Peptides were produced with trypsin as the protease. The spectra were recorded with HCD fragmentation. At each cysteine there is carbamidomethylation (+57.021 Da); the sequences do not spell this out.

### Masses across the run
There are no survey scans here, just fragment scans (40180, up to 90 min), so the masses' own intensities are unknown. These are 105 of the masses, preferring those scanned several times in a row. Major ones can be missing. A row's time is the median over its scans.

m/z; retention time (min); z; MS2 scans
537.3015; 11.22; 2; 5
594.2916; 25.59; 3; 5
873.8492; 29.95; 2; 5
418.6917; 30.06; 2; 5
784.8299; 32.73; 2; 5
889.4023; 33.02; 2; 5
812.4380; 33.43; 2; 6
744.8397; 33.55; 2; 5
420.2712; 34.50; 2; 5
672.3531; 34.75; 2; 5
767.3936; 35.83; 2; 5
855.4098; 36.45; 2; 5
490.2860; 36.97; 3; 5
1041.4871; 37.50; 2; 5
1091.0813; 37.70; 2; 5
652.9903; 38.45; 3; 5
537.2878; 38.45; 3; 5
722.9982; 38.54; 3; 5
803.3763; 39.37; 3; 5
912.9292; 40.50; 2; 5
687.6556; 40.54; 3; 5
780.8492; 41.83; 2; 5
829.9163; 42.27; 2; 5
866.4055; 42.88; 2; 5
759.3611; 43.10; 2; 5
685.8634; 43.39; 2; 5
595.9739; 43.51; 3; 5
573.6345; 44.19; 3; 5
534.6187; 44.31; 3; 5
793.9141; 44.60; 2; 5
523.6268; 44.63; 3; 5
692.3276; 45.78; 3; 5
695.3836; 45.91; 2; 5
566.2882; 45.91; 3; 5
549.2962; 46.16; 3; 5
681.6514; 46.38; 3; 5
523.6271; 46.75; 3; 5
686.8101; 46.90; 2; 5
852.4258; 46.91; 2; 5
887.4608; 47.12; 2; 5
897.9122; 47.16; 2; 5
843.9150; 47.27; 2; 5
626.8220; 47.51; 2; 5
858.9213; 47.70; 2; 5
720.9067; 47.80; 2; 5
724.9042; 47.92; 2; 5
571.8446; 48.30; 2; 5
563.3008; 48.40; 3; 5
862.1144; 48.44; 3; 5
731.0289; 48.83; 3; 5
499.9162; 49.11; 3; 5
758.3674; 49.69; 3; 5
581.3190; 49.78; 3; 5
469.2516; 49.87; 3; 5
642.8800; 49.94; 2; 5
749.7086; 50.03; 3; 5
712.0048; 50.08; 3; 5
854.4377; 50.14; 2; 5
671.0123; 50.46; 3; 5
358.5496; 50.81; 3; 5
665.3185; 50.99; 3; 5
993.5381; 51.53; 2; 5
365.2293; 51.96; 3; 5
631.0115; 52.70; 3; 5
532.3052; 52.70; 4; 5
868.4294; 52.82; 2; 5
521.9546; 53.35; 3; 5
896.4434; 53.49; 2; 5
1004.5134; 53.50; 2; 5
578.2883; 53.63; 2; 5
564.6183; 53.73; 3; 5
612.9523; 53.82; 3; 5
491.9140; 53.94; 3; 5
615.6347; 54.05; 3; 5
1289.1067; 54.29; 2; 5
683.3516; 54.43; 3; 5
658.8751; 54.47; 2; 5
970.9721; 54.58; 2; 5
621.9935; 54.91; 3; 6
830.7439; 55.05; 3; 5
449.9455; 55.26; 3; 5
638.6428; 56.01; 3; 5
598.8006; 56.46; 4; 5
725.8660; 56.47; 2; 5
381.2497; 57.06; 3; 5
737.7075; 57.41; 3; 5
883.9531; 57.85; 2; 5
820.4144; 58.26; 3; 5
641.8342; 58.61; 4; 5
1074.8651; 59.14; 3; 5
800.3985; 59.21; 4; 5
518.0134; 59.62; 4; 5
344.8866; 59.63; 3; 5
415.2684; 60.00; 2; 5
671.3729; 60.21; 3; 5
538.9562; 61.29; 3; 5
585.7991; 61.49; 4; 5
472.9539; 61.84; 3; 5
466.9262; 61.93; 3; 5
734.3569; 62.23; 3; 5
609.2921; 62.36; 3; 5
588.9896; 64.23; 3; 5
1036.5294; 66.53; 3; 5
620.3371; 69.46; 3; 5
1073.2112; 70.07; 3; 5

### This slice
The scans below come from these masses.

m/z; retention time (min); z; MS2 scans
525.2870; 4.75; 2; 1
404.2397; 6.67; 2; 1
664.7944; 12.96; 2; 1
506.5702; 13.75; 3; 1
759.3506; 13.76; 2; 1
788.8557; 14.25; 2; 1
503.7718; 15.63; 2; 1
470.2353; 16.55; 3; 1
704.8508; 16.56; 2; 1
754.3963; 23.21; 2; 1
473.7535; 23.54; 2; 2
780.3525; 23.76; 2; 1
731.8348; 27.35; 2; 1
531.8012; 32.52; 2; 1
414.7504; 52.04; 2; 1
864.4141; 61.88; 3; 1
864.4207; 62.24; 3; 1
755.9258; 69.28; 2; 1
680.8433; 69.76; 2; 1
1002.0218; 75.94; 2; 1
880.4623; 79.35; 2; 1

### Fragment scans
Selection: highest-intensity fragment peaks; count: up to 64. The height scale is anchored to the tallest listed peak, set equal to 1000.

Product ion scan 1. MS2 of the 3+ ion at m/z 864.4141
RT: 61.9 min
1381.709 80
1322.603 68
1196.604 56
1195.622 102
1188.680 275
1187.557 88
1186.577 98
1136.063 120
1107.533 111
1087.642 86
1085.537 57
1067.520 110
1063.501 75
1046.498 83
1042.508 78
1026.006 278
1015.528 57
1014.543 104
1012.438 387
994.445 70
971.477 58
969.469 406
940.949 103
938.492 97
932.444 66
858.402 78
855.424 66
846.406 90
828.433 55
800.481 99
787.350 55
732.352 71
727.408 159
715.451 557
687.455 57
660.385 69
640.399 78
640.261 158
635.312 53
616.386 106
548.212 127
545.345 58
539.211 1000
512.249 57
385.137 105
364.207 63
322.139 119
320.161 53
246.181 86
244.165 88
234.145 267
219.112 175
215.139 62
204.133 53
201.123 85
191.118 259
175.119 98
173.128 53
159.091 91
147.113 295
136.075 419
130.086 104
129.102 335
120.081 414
Rank 1: AFTGYLGGNQEAWKEYDATELVK picked at isotope +1
Reliability: fairly confident, 90%
Explained peaks: 120.08 (imm(F)), 129.10 (y1-H2O), 130.09 (y1-NH3), 136.08 (imm(Y)), 147.11 (y1), 159.09 (imm(W)), 191.12 (a2), 219.11 (b2), 246.18 (y2), 320.16 (b3), 322.14 (internal TGY), 635.31 (b6-H2O), 660.39 (y6), 846.41 (y14-H2O++), 855.42 (y14++), 858.40 (p-NH3+++), 932.44 (y16-NH3++), 938.49 (y8), 940.95 (y16++), 969.47 (y17++), 1026.01 (y18++), 1067.52 (y9), 1107.53 (y19++), 1136.06 (y20++), 1186.58 (y21++), 1195.62 (y10), 1381.71 (y11)

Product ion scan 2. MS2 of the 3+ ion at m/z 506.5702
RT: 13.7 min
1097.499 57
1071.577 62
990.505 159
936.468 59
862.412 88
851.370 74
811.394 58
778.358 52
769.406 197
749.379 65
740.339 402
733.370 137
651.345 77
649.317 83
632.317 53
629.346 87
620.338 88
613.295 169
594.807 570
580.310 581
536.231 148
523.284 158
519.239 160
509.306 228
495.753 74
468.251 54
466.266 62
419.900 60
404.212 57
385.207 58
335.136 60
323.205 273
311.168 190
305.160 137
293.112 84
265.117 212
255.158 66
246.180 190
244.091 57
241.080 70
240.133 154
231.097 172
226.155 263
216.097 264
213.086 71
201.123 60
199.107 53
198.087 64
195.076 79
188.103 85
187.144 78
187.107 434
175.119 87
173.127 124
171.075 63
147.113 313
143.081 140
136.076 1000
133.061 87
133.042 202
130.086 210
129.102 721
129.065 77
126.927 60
Rank 1: YEKDIECGGGYVK
Reliability: confident, 99%
Explained peaks: 129.10 (y1-H2O), 130.09 (y1-NH3), 133.04 (imm(C(cam))), 136.08 (imm(Y)), 147.11 (y1), 246.18 (y2), 265.12 (a2), 293.11 (b2), 335.14 (internal GGGY), 466.27 (y4), 523.28 (y5), 536.23 (b4), 580.31 (y6), 613.30 (y11++), 649.32 (b5), 740.34 (y7), 778.36 (b6), 851.37 (y8-H2O), 1097.50 (y10)

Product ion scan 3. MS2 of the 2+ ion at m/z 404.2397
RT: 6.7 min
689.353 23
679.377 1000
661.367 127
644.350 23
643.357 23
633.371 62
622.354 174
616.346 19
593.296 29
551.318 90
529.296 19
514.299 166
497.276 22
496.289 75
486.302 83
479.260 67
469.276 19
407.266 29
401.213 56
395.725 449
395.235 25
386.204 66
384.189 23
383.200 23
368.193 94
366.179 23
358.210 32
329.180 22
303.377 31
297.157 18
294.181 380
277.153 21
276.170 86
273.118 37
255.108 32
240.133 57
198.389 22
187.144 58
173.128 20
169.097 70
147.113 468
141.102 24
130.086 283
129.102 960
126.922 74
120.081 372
Rank 1: KGAGSIFK
Reliability: confident, 99%
Explained peaks: 120.08 (imm(F)), 129.10 (y1-H2O), 130.09 (y1-NH3), 147.11 (y1), 169.10 (b2-NH3), 240.13 (b3-NH3), 273.12 (internal GAGS), 276.17 (y2-H2O), 277.15 (y2-NH3), 294.18 (y2), 297.16 (b4-NH3), 329.18 (internal AGSI), 383.20 (b5-H2O), 384.19 (b5-NH3), 395.24 (p-H2O++), 395.73 (p-NH3++), 401.21 (b5), 407.27 (y3), 486.30 (a6), 496.29 (b6-H2O), 497.28 (b6-NH3), 514.30 (b6), 551.32 (y5), 622.35 (y6), 633.37 (a7), 643.36 (b7-H2O), 661.37 (b7), 679.38 (y7)

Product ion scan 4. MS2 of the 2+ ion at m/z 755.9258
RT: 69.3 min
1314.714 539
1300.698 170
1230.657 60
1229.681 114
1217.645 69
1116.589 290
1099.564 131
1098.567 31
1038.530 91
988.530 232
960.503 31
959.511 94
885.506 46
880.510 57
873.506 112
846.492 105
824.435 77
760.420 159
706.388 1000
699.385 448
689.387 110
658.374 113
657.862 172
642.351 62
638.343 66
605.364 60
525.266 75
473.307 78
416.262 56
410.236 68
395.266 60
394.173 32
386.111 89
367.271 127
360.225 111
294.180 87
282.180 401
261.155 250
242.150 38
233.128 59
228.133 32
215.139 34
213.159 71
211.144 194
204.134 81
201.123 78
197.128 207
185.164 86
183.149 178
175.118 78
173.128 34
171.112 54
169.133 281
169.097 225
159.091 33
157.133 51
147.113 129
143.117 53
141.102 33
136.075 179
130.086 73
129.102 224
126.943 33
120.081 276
Rank 1: IPAIQDLASELVGGK
Reliability: confident, 99%
Explained peaks: 129.10 (y1-H2O), 130.09 (y1-NH3), 141.10 (internal PA-CO), 147.11 (y1), 169.10 (internal PA), 183.15 (a2), 185.16 (internal LV-CO), 204.13 (y2), 211.14 (b2), 213.16 (internal LV), 242.15 (internal IQ), 261.16 (y3), 282.18 (b3), 360.23 (y4), 367.27 (a4), 395.27 (b4), 410.24 (internal PAIQ), 473.31 (y5), 525.27 (internal PAIQD), 638.34 (b6), 642.35 (y13-NH3++), 689.39 (y7), 699.39 (y14++), 760.42 (y8), 873.51 (y9), 988.53 (y10), 1098.57 (y11-H2O), 1099.56 (y11-NH3), 1116.59 (y11), 1229.68 (y12), 1300.70 (y13)

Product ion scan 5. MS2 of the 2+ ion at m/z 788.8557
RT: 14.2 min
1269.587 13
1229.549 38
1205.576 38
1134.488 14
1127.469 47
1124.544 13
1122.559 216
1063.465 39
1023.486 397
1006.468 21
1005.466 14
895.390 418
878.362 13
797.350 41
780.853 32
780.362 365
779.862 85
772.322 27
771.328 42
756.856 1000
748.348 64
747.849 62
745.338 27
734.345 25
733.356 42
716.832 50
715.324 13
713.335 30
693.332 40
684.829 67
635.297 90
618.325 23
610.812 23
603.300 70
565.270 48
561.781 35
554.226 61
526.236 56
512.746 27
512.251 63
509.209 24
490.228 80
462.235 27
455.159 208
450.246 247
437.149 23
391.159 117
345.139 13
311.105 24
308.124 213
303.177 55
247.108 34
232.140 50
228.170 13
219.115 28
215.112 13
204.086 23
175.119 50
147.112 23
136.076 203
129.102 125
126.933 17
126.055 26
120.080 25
Rank 1: SGYM(ox)VKDSQDFAGR
Reliability: confident, 99%
Explained peaks: 120.08 (imm(F)), 136.08 (imm(Y)), 175.12 (y1), 215.11 (y2-NH3), 219.12 (internal FA), 228.17 (internal VK), 232.14 (y2), 303.18 (y3), 308.12 (b3), 311.11 (internal YM(ox)), 391.16 (b4-CH4SO), 437.15 (b4-H2O), 450.25 (y4), 455.16 (b4), 490.23 (b5-CH4SO), 512.25 (y9++), 526.24 (a5), 554.23 (b5), 561.78 (y10++), 565.27 (y5), 603.30 (y11-CH4SO++), 618.33 (b6-CH4SO), 635.30 (y11++), 684.83 (y12-CH4SO++), 693.33 (y6), 716.83 (y12++), 733.36 (b7-CH4SO), 745.34 (y13++), 756.86 (p-CH4SO++), 780.36 (y7), 797.35 (b7), 878.36 (y8-NH3), 895.39 (y8), 1005.47 (y9-H2O), 1006.47 (y9-NH3), 1023.49 (y9), 1063.47 (b10-CH4SO), 1122.56 (y10), 1127.47 (b10), 1269.59 (y11)

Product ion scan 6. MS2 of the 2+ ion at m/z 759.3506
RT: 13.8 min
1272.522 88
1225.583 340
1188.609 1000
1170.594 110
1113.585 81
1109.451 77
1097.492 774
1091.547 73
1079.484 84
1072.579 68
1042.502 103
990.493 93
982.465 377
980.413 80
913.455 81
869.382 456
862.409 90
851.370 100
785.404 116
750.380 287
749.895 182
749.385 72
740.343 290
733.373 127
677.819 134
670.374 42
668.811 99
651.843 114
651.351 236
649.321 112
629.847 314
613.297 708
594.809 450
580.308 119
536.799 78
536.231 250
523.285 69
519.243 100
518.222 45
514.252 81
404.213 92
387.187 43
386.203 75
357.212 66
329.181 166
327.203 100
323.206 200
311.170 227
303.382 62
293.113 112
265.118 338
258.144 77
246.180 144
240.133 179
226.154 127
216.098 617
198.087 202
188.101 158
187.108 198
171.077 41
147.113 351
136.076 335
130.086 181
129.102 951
Same neutral mass as scan 2, in a different charge state and at about the same time. Recurring here: that scan's b5, y1, y2, y5, y6, y7, y10 and y11++.
Rank 1: YEKDIECGGGYVK
Reliability: confident, 99%
Explained peaks: 129.10 (y1-H2O), 130.09 (y1-NH3), 136.08 (imm(Y)), 147.11 (y1), 240.13 (internal EK-H2O), 246.18 (y2), 258.14 (internal EK), 265.12 (a2), 293.11 (b2), 357.21 (internal KDI), 518.22 (b4-H2O), 523.29 (y5), 536.23 (b4), 580.31 (y6), 613.30 (y11++), 649.32 (b5), 668.81 (y12-H2O++), 677.82 (y12++), 740.34 (y7), 851.37 (y8-H2O), 869.38 (y8), 982.47 (y9), 1079.48 (y10-H2O), 1097.49 (y10), 1109.45 (b10), 1225.58 (y11), 1272.52 (b11)

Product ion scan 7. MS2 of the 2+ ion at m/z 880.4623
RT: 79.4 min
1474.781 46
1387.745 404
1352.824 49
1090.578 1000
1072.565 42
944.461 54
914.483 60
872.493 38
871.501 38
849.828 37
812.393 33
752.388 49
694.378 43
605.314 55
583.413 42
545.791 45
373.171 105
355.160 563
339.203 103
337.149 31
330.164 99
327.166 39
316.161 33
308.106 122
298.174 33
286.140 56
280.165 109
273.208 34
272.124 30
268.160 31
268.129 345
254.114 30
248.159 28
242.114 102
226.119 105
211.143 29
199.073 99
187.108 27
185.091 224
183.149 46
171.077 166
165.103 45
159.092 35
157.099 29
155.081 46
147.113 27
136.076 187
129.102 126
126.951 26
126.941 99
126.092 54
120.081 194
Rank 1: (ac)-AATSPSIPQLFTELDK
Reliability: fairly confident, 90%
Explained peaks: 120.08 (imm(F)), 129.10 (y1-H2O), 147.11 (y1), 157.10 (a2), 183.15 (internal IP-CO), 185.09 (b2), 211.14 (internal IP), 226.12 (internal PQ), 254.11 (internal SPS-H2O), 268.13 (b3-H2O), 272.12 (internal SPS), 280.17 (internal PSI-H2O), 286.14 (b3), 298.17 (internal PSI), 339.20 (internal IPQ), 355.16 (b4-H2O), 373.17 (b4), 545.79 (y9++), 605.31 (y5), 694.38 (y12++), 752.39 (y6), 1072.57 (y9-H2O), 1090.58 (y9), 1387.75 (y12), 1474.78 (y13)

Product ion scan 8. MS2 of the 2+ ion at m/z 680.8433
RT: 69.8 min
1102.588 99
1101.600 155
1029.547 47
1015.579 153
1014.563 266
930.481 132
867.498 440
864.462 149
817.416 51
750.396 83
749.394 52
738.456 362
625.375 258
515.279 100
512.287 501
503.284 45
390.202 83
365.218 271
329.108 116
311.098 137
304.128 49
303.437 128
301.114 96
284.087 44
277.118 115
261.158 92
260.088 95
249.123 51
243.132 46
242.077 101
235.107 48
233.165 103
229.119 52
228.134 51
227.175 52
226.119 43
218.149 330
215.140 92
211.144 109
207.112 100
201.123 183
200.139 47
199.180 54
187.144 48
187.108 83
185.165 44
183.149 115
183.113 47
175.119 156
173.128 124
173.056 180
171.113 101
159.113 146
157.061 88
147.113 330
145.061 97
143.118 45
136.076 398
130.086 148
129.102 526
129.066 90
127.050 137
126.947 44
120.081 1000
Rank 1: GDSSFELIFFAK
Reliability: confident, 99%
Explained peaks: 120.08 (imm(F)), 129.10 (y1-H2O), 130.09 (y1-NH3), 145.06 (a2), 147.11 (y1), 173.06 (b2), 199.18 (internal LI-CO), 200.14 (y2-H2O), 201.12 (y2-NH3), 207.11 (internal SF-CO), 215.14 (internal EL-CO), 218.15 (y2), 227.18 (internal LI), 233.17 (internal IF-CO), 235.11 (internal SF), 242.08 (b3-H2O), 243.13 (internal EL), 249.12 (internal FE-CO), 260.09 (b3), 261.16 (internal IF), 277.12 (internal FE), 329.11 (b4-H2O), 365.22 (y3), 390.20 (internal FEL), 503.28 (internal FELI), 512.29 (y4), 625.38 (y5), 738.46 (y6), 867.50 (y7), 1014.56 (y8), 1101.60 (y9)

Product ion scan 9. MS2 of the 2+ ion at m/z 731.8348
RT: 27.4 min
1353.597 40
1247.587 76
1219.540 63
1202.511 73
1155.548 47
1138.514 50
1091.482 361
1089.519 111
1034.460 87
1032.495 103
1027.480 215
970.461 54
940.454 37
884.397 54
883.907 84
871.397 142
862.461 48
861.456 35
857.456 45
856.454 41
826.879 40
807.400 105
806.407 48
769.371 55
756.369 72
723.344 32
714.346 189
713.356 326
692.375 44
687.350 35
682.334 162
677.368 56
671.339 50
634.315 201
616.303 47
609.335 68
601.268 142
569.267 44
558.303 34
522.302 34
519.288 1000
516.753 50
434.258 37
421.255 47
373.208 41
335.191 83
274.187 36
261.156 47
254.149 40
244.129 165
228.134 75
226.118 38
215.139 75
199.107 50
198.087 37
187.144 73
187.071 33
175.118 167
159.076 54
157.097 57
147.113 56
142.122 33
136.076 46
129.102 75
Rank 1: SGVQGYDM(ox)STFVR
Reliability: confident, 99%
Explained peaks: 136.08 (imm(Y)), 175.12 (y1), 226.12 (b3-H2O), 244.13 (b3), 274.19 (y2), 421.26 (y3), 522.30 (y4), 601.27 (y10-H2O++), 609.34 (y5), 692.38 (y6-CH4SO), 756.37 (y6), 807.40 (y7-CH4SO), 871.40 (y7), 970.46 (y8-CH4SO), 1027.48 (y9-CH4SO), 1034.46 (y8), 1091.48 (y9), 1155.55 (y10-CH4SO), 1202.51 (y10-NH3), 1219.54 (y10)

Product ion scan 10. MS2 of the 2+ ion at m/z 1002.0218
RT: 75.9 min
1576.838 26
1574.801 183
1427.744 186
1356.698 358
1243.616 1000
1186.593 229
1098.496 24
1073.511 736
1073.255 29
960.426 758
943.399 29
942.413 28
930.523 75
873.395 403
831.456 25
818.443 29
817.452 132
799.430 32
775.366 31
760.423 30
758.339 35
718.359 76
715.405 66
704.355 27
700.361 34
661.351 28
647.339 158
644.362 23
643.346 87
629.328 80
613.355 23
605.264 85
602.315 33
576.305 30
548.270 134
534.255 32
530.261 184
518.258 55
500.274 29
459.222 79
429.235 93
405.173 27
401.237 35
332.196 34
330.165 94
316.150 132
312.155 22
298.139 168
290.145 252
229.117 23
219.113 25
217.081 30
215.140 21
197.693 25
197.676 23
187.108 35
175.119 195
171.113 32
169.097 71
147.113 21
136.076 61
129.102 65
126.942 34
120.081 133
Rank 1: VSEIFALGILSPEELDDR
Reliability: confident, 99%
Explained peaks: 120.08 (imm(F)), 169.10 (b2-H2O), 171.11 (internal LG), 175.12 (y1), 187.11 (b2), 217.08 (internal SE), 219.11 (internal FA), 229.12 (internal LD), 290.15 (y2), 298.14 (b3-H2O), 312.16 (internal SEI-H2O), 316.15 (b3), 330.17 (internal SEI), 332.20 (internal IFA), 401.24 (a4), 405.17 (y3), 429.24 (b4), 518.26 (y4), 576.31 (b5), 629.33 (b6-H2O), 647.34 (b6), 758.34 (y6-H2O), 760.42 (b7), 799.43 (b8-H2O), 817.45 (b8), 873.40 (y7), 930.52 (b9), 942.41 (y8-H2O), 943.40 (y8-NH3), 960.43 (y8), 1073.51 (y9), 1186.59 (y10), 1243.62 (y11), 1356.70 (y12), 1427.74 (y13), 1574.80 (y14)

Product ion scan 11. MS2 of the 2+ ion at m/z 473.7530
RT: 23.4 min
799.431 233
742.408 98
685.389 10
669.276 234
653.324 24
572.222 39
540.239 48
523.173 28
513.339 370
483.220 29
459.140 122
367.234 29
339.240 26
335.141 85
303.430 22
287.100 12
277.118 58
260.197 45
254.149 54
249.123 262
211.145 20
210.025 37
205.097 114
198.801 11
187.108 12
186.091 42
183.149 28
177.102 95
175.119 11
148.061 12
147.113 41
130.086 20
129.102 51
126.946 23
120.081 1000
Rank 1: FGGGDPGVLK
Reliability: confident, 99%
Explained peaks: 120.08 (imm(F)), 129.10 (y1-H2O), 130.09 (y1-NH3), 147.11 (y1), 177.10 (a2), 205.10 (b2), 254.15 (internal PGV), 260.20 (y2), 287.10 (internal GGGD), 367.23 (internal PGVL), 513.34 (y5), 685.39 (y7), 742.41 (y8), 799.43 (y9)

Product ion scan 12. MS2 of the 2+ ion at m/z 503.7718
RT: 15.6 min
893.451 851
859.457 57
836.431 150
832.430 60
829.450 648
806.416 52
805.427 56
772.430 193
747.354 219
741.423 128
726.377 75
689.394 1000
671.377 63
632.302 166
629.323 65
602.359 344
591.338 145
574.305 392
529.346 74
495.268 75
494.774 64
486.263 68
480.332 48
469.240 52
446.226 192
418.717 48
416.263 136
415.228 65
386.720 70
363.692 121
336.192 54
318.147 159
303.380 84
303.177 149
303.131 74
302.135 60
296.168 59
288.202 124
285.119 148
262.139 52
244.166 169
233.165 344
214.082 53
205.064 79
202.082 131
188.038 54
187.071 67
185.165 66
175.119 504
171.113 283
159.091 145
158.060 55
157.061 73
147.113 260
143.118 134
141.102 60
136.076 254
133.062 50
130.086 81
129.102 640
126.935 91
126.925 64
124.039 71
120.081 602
Rank 1: IGM(ox)SVNTLR
Reliability: confident, 99%
Explained peaks: 143.12 (a2), 171.11 (b2), 175.12 (y1), 288.20 (y2), 318.15 (b3), 336.19 (y6-H2O++), 386.72 (y7-CH4SO++), 418.72 (y7++), 486.26 (y4-NH3), 494.77 (p-H2O++), 602.36 (y5), 671.38 (y6-H2O), 689.39 (y6), 772.43 (y7-CH4SO), 829.45 (y8-CH4SO), 832.43 (b8), 836.43 (y7), 893.45 (y8)

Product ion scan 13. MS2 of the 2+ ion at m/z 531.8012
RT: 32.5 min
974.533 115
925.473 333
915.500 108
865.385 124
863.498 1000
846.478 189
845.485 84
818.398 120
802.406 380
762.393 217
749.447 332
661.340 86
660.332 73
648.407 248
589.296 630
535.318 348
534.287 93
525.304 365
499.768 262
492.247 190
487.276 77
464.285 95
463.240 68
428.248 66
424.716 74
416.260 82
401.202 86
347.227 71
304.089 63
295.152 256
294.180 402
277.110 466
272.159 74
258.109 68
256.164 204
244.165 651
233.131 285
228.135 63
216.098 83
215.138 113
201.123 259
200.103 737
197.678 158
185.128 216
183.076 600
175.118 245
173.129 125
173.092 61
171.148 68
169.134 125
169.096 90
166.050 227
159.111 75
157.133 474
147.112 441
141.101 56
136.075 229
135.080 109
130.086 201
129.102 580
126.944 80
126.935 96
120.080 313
Rank 1: AQNTLAAVFK
Reliability: confident, 99%
Explained peaks: 120.08 (imm(F)), 129.10 (y1-H2O), 130.09 (y1-NH3), 147.11 (y1), 183.08 (b2-NH3), 200.10 (b2), 256.16 (internal LAA), 294.18 (y2), 464.29 (y4), 487.28 (y9-H2O++), 535.32 (y5), 648.41 (y6), 749.45 (y7), 845.49 (y8-H2O), 846.48 (y8-NH3), 863.50 (y8), 974.53 (y9-NH3)

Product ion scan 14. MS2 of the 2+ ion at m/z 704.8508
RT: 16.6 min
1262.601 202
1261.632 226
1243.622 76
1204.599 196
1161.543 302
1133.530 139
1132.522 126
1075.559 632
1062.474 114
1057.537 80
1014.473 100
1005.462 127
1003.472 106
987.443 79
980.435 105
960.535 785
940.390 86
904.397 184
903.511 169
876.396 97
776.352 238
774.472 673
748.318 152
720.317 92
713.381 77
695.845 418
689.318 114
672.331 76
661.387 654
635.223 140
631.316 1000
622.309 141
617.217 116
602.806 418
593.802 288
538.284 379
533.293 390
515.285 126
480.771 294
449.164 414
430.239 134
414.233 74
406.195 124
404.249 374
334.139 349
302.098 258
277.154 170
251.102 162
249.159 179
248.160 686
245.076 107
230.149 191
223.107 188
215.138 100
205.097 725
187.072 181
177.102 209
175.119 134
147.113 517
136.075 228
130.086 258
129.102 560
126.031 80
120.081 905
Rank 1: FGEDGEIKEGVTK
Reliability: confident, 99%
Explained peaks: 120.08 (imm(F)), 129.10 (y1-H2O), 130.09 (y1-NH3), 147.11 (y1), 177.10 (a2), 187.07 (internal GE), 205.10 (b2), 230.15 (y2-H2O), 245.08 (internal ED), 248.16 (y2), 302.10 (internal GED), 334.14 (b3), 404.25 (y4), 414.23 (internal KEGV), 449.16 (b4), 480.77 (y9++), 515.29 (y5-H2O), 533.29 (y5), 538.28 (y10++), 593.80 (y11-H2O++), 602.81 (y11++), 617.22 (b6-H2O), 622.31 (y12-H2O++), 631.32 (y12++), 635.22 (b6), 661.39 (y6), 695.85 (p-H2O++), 720.32 (a7), 748.32 (b7), 774.47 (y7), 903.51 (y8), 960.54 (y9), 987.44 (b9-H2O), 1005.46 (b9), 1062.47 (b10), 1075.56 (y10), 1161.54 (b11), 1204.60 (y11), 1243.62 (y12-H2O), 1261.63 (y12), 1262.60 (b12)

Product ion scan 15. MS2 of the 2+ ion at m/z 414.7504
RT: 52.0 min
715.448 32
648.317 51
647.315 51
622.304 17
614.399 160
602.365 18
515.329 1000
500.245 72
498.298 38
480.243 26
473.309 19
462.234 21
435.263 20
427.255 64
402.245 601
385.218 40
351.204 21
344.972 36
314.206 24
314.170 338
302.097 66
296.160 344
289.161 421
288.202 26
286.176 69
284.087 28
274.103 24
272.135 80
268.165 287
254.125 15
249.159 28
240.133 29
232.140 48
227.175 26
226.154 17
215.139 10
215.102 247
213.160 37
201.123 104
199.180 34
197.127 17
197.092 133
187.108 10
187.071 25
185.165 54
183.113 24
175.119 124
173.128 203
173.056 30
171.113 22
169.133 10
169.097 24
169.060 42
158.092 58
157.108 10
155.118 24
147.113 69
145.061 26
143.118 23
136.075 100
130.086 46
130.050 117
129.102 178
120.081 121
Rank 1: (ac)-ATVLLGGR
Reliability: confident, 99%
Explained peaks: 143.12 (internal LG-CO), 157.11 (y1-H2O), 158.09 (y1-NH3), 171.11 (internal LG), 173.13 (internal TV-CO), 175.12 (y1), 183.11 (internal TV-H2O), 185.17 (internal VL-CO), 187.11 (a2), 197.09 (b2-H2O), 199.18 (internal LL-CO), 201.12 (internal TV), 213.16 (internal VL), 215.10 (b2), 227.18 (internal LL), 232.14 (y2), 272.14 (y3-NH3), 286.18 (a3), 289.16 (y3), 296.16 (b3-H2O), 314.17 (b3), 314.21 (internal TVL), 385.22 (y4-NH3), 402.25 (y4), 427.26 (b4), 498.30 (y5-NH3), 515.33 (y5), 614.40 (y6), 715.45 (y7)

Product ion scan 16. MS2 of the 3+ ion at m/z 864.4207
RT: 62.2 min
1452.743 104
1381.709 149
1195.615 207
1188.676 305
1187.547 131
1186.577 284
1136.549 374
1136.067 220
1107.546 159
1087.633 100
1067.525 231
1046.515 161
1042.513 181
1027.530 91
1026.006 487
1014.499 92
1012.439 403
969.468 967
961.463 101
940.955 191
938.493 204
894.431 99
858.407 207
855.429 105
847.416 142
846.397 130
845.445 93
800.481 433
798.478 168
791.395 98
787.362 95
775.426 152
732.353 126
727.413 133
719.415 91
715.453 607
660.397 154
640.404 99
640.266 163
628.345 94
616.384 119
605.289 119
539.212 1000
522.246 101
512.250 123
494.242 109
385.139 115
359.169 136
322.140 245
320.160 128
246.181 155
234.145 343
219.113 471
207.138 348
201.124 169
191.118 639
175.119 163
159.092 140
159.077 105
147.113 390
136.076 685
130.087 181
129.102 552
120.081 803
Rank 1: AFTGYLGGNQEAWKEYDATELVK picked at isotope +1
Reliability: confident, 99%
Explained peaks: 120.08 (imm(F)), 129.10 (y1-H2O), 130.09 (y1-NH3), 136.08 (imm(Y)), 147.11 (y1), 159.08 (internal TG), 159.09 (imm(W)), 191.12 (a2), 219.11 (b2), 246.18 (y2), 320.16 (b3), 322.14 (internal TGY), 359.17 (b4-H2O), 660.40 (y6), 775.43 (y7), 791.40 (y13++), 855.43 (y14++), 858.41 (p-NH3+++), 938.49 (y8), 940.96 (y16++), 969.47 (y17++), 1026.01 (y18++), 1067.53 (y9), 1107.55 (y19++), 1136.07 (y20++), 1186.58 (y21++), 1195.62 (y10), 1381.71 (y11), 1452.74 (y12)

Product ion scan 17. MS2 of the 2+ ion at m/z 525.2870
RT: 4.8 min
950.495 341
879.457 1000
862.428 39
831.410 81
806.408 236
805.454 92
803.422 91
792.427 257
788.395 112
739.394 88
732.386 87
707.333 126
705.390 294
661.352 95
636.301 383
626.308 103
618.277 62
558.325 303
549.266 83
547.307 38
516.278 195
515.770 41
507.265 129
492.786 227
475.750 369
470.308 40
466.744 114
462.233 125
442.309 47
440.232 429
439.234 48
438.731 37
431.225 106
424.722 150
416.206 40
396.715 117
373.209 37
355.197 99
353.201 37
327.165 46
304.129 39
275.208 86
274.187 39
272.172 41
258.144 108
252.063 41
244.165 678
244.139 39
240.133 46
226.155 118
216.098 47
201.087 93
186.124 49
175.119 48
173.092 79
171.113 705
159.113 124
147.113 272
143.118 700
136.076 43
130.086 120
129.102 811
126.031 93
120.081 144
Rank 1: VASSFGKEPK
Reliability: confident, 99%
Explained peaks: 120.08 (imm(F)), 129.10 (y1-H2O), 130.09 (y1-NH3), 143.12 (a2), 147.11 (y1), 171.11 (b2), 186.12 (internal GK), 226.16 (y2-H2O), 240.13 (b3-H2O), 244.17 (y2), 258.14 (b3), 327.17 (b4-H2O), 353.20 (y6++), 355.20 (y3-H2O), 373.21 (y3), 396.72 (y7++), 431.23 (y8-H2O++), 440.23 (y8++), 462.23 (internal FGKE), 466.74 (y9-H2O++), 475.75 (y9++), 516.28 (p-H2O++), 549.27 (b6), 558.33 (y5), 705.39 (y6), 788.40 (b8-H2O), 792.43 (y7), 806.41 (b8), 862.43 (y8-NH3), 879.46 (y8), 950.50 (y9)

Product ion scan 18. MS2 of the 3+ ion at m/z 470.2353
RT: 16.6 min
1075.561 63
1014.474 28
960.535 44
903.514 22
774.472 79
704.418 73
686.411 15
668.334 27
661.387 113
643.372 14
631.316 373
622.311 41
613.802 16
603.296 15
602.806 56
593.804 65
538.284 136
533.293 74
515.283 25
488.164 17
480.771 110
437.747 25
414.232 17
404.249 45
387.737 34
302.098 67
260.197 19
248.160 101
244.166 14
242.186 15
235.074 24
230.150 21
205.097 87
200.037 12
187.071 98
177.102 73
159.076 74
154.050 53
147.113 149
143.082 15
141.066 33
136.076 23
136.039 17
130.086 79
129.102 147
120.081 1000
Same neutral mass as scan 14, in a different charge state and at about the same time. Recurring here: scan 14's y7, y8, y9, y9++, y10, y10++, y11++ and y12++.
Rank 1: FGEDGEIKEGVTK
Reliability: confident, 99%
Explained peaks: 120.08 (imm(F)), 129.10 (y1-H2O), 130.09 (y1-NH3), 147.11 (y1), 159.08 (internal GE-CO), 177.10 (a2), 187.07 (internal GE), 205.10 (b2), 230.15 (y2-H2O), 242.19 (internal IK), 248.16 (y2), 302.10 (internal GED), 387.74 (y7++), 404.25 (y4), 414.23 (internal KEGV), 480.77 (y9++), 515.28 (y5-H2O), 533.29 (y5), 538.28 (y10++), 593.80 (y11-H2O++), 602.81 (y11++), 622.31 (y12-H2O++), 631.32 (y12++), 643.37 (y6-H2O), 661.39 (y6), 774.47 (y7), 903.51 (y8), 960.54 (y9), 1075.56 (y10)

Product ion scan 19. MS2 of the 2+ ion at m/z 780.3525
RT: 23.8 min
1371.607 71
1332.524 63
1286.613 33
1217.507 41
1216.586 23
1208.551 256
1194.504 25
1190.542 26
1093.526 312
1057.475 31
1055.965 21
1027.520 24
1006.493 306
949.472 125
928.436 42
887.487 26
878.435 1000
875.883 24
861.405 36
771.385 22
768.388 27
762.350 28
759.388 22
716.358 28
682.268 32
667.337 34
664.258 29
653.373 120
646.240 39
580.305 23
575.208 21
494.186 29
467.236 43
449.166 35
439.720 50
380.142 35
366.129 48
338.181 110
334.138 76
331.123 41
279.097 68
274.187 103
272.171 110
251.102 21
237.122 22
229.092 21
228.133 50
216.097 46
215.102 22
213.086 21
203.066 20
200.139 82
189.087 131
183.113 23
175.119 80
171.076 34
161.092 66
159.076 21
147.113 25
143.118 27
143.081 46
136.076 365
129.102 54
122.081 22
Rank 1: STYDSGAPNSLEYR
Reliability: confident, 99%
Explained peaks: 136.08 (imm(Y)), 161.09 (a2), 171.08 (b2-H2O), 175.12 (y1), 189.09 (b2), 203.07 (internal DS), 216.10 (internal SGA), 251.10 (internal YD-CO), 279.10 (internal YD), 331.12 (internal DSGA), 334.14 (b3-H2O), 338.18 (y2), 366.13 (internal YDS), 380.14 (internal TYD), 439.72 (y7++), 449.17 (b4-H2O), 580.31 (y4), 664.26 (b7-H2O), 667.34 (y5), 682.27 (b7), 861.41 (y7-NH3), 878.44 (y7), 949.47 (y8), 1006.49 (y9), 1093.53 (y10), 1190.54 (y11-H2O), 1208.55 (y11), 1371.61 (y12)

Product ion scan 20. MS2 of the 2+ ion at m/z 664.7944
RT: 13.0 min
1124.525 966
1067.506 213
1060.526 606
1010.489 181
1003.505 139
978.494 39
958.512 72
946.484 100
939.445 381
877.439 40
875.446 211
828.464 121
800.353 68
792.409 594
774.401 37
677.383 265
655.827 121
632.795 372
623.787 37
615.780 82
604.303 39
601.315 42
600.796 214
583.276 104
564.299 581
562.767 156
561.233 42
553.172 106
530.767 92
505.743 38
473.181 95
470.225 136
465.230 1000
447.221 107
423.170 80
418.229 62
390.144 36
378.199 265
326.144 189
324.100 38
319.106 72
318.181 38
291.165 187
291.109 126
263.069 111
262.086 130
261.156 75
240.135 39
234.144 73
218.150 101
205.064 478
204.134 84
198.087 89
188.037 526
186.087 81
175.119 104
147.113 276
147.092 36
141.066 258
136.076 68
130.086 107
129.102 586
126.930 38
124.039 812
Rank 1: GM(ox)GGAM(ox)DLVSSGSK
Reliability: confident, 99%
Explained peaks: 129.10 (y1-H2O), 130.09 (y1-NH3), 141.07 (b2-CH4SO), 147.11 (y1), 186.09 (internal GGA), 198.09 (b3-CH4SO), 205.06 (b2), 234.14 (y2), 262.09 (b3), 263.07 (internal M(ox)D), 291.17 (y3), 319.11 (b4), 326.14 (b5-CH4SO), 378.20 (y4), 390.14 (b5), 447.22 (y5-H2O), 465.23 (y5), 470.23 (y9++), 473.18 (b6-CH4SO), 505.74 (y10++), 530.77 (y12-CH4SO++), 562.77 (y12++), 564.30 (y6), 632.80 (p-CH4SO++), 677.38 (y7), 774.40 (y8-H2O), 792.41 (y8), 875.45 (y9-CH4SO), 939.45 (y9), 946.48 (y10-CH4SO), 1003.51 (y11-CH4SO), 1010.49 (y10), 1060.53 (y12-CH4SO), 1067.51 (y11), 1124.53 (y12)

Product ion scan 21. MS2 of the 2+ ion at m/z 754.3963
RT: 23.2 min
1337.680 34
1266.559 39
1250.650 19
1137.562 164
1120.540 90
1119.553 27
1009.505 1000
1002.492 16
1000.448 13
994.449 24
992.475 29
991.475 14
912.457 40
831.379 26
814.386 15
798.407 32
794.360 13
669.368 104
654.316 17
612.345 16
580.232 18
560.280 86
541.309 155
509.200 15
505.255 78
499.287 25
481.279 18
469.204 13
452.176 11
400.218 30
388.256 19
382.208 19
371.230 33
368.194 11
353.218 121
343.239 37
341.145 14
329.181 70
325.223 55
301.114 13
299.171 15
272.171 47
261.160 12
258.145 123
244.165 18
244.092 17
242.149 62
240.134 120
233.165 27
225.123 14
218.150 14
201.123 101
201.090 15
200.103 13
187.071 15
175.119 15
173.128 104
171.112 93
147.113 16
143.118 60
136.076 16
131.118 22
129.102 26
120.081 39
Rank 1: AVSIQPNEGAPTAPR
Reliability: confident, 99%
Explained peaks: 143.12 (a2), 171.11 (b2), 173.13 (internal SI-CO), 175.12 (y1), 187.07 (internal EG), 201.12 (internal SI), 240.13 (b3-H2O), 244.09 (internal NE), 258.15 (b3), 272.17 (y2), 301.11 (internal NEG), 341.15 (internal PNE), 353.22 (b4-H2O), 371.23 (b4), 469.20 (internal QPNE), 481.28 (b5-H2O), 499.29 (b5), 505.26 (y10++), 541.31 (y5), 560.28 (y11-H2O++), 612.35 (y6), 669.37 (y7), 798.41 (y8), 912.46 (y9), 992.48 (y10-NH3), 1009.51 (y10), 1119.55 (y11-H2O), 1120.54 (y11-NH3), 1137.56 (y11), 1250.65 (y12), 1337.68 (y13)
Probably mixed in: LQSGQYGCCPLPK, charge 2, m/z 754.35; its peaks: 147.11 (y1), 242.15 (b2), 244.17 (y2), 329.18 (b3), 831.38 (y7), 994.45 (y8), 1266.56 (y11)

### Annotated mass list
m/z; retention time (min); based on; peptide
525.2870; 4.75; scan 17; VASSFGKEPK
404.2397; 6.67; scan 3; KGAGSIFK
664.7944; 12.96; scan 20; GM(ox)GGAM(ox)DLVSSGSK
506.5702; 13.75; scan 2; YEKDIECGGGYVK
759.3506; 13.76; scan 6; YEKDIECGGGYVK
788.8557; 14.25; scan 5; SGYM(ox)VKDSQDFAGR
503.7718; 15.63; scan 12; IGM(ox)SVNTLR
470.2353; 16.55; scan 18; FGEDGEIKEGVTK
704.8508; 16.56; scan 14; FGEDGEIKEGVTK
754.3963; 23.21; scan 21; AVSIQPNEGAPTAPR
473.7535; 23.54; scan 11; FGGGDPGVLK
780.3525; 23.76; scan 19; STYDSGAPNSLEYR
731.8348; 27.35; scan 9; SGVQGYDM(ox)STFVR
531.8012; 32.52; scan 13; AQNTLAAVFK
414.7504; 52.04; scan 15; (ac)-ATVLLGGR
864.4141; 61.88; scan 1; AFTGYLGGNQEAWKEYDATELVK picked at isotope +1
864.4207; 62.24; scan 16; AFTGYLGGNQEAWKEYDATELVK picked at isotope +1
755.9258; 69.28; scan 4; IPAIQDLASELVGGK
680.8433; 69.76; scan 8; GDSSFELIFFAK
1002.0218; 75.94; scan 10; VSEIFALGILSPEELDDR
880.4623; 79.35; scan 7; (ac)-AATSPSIPQLFTELDK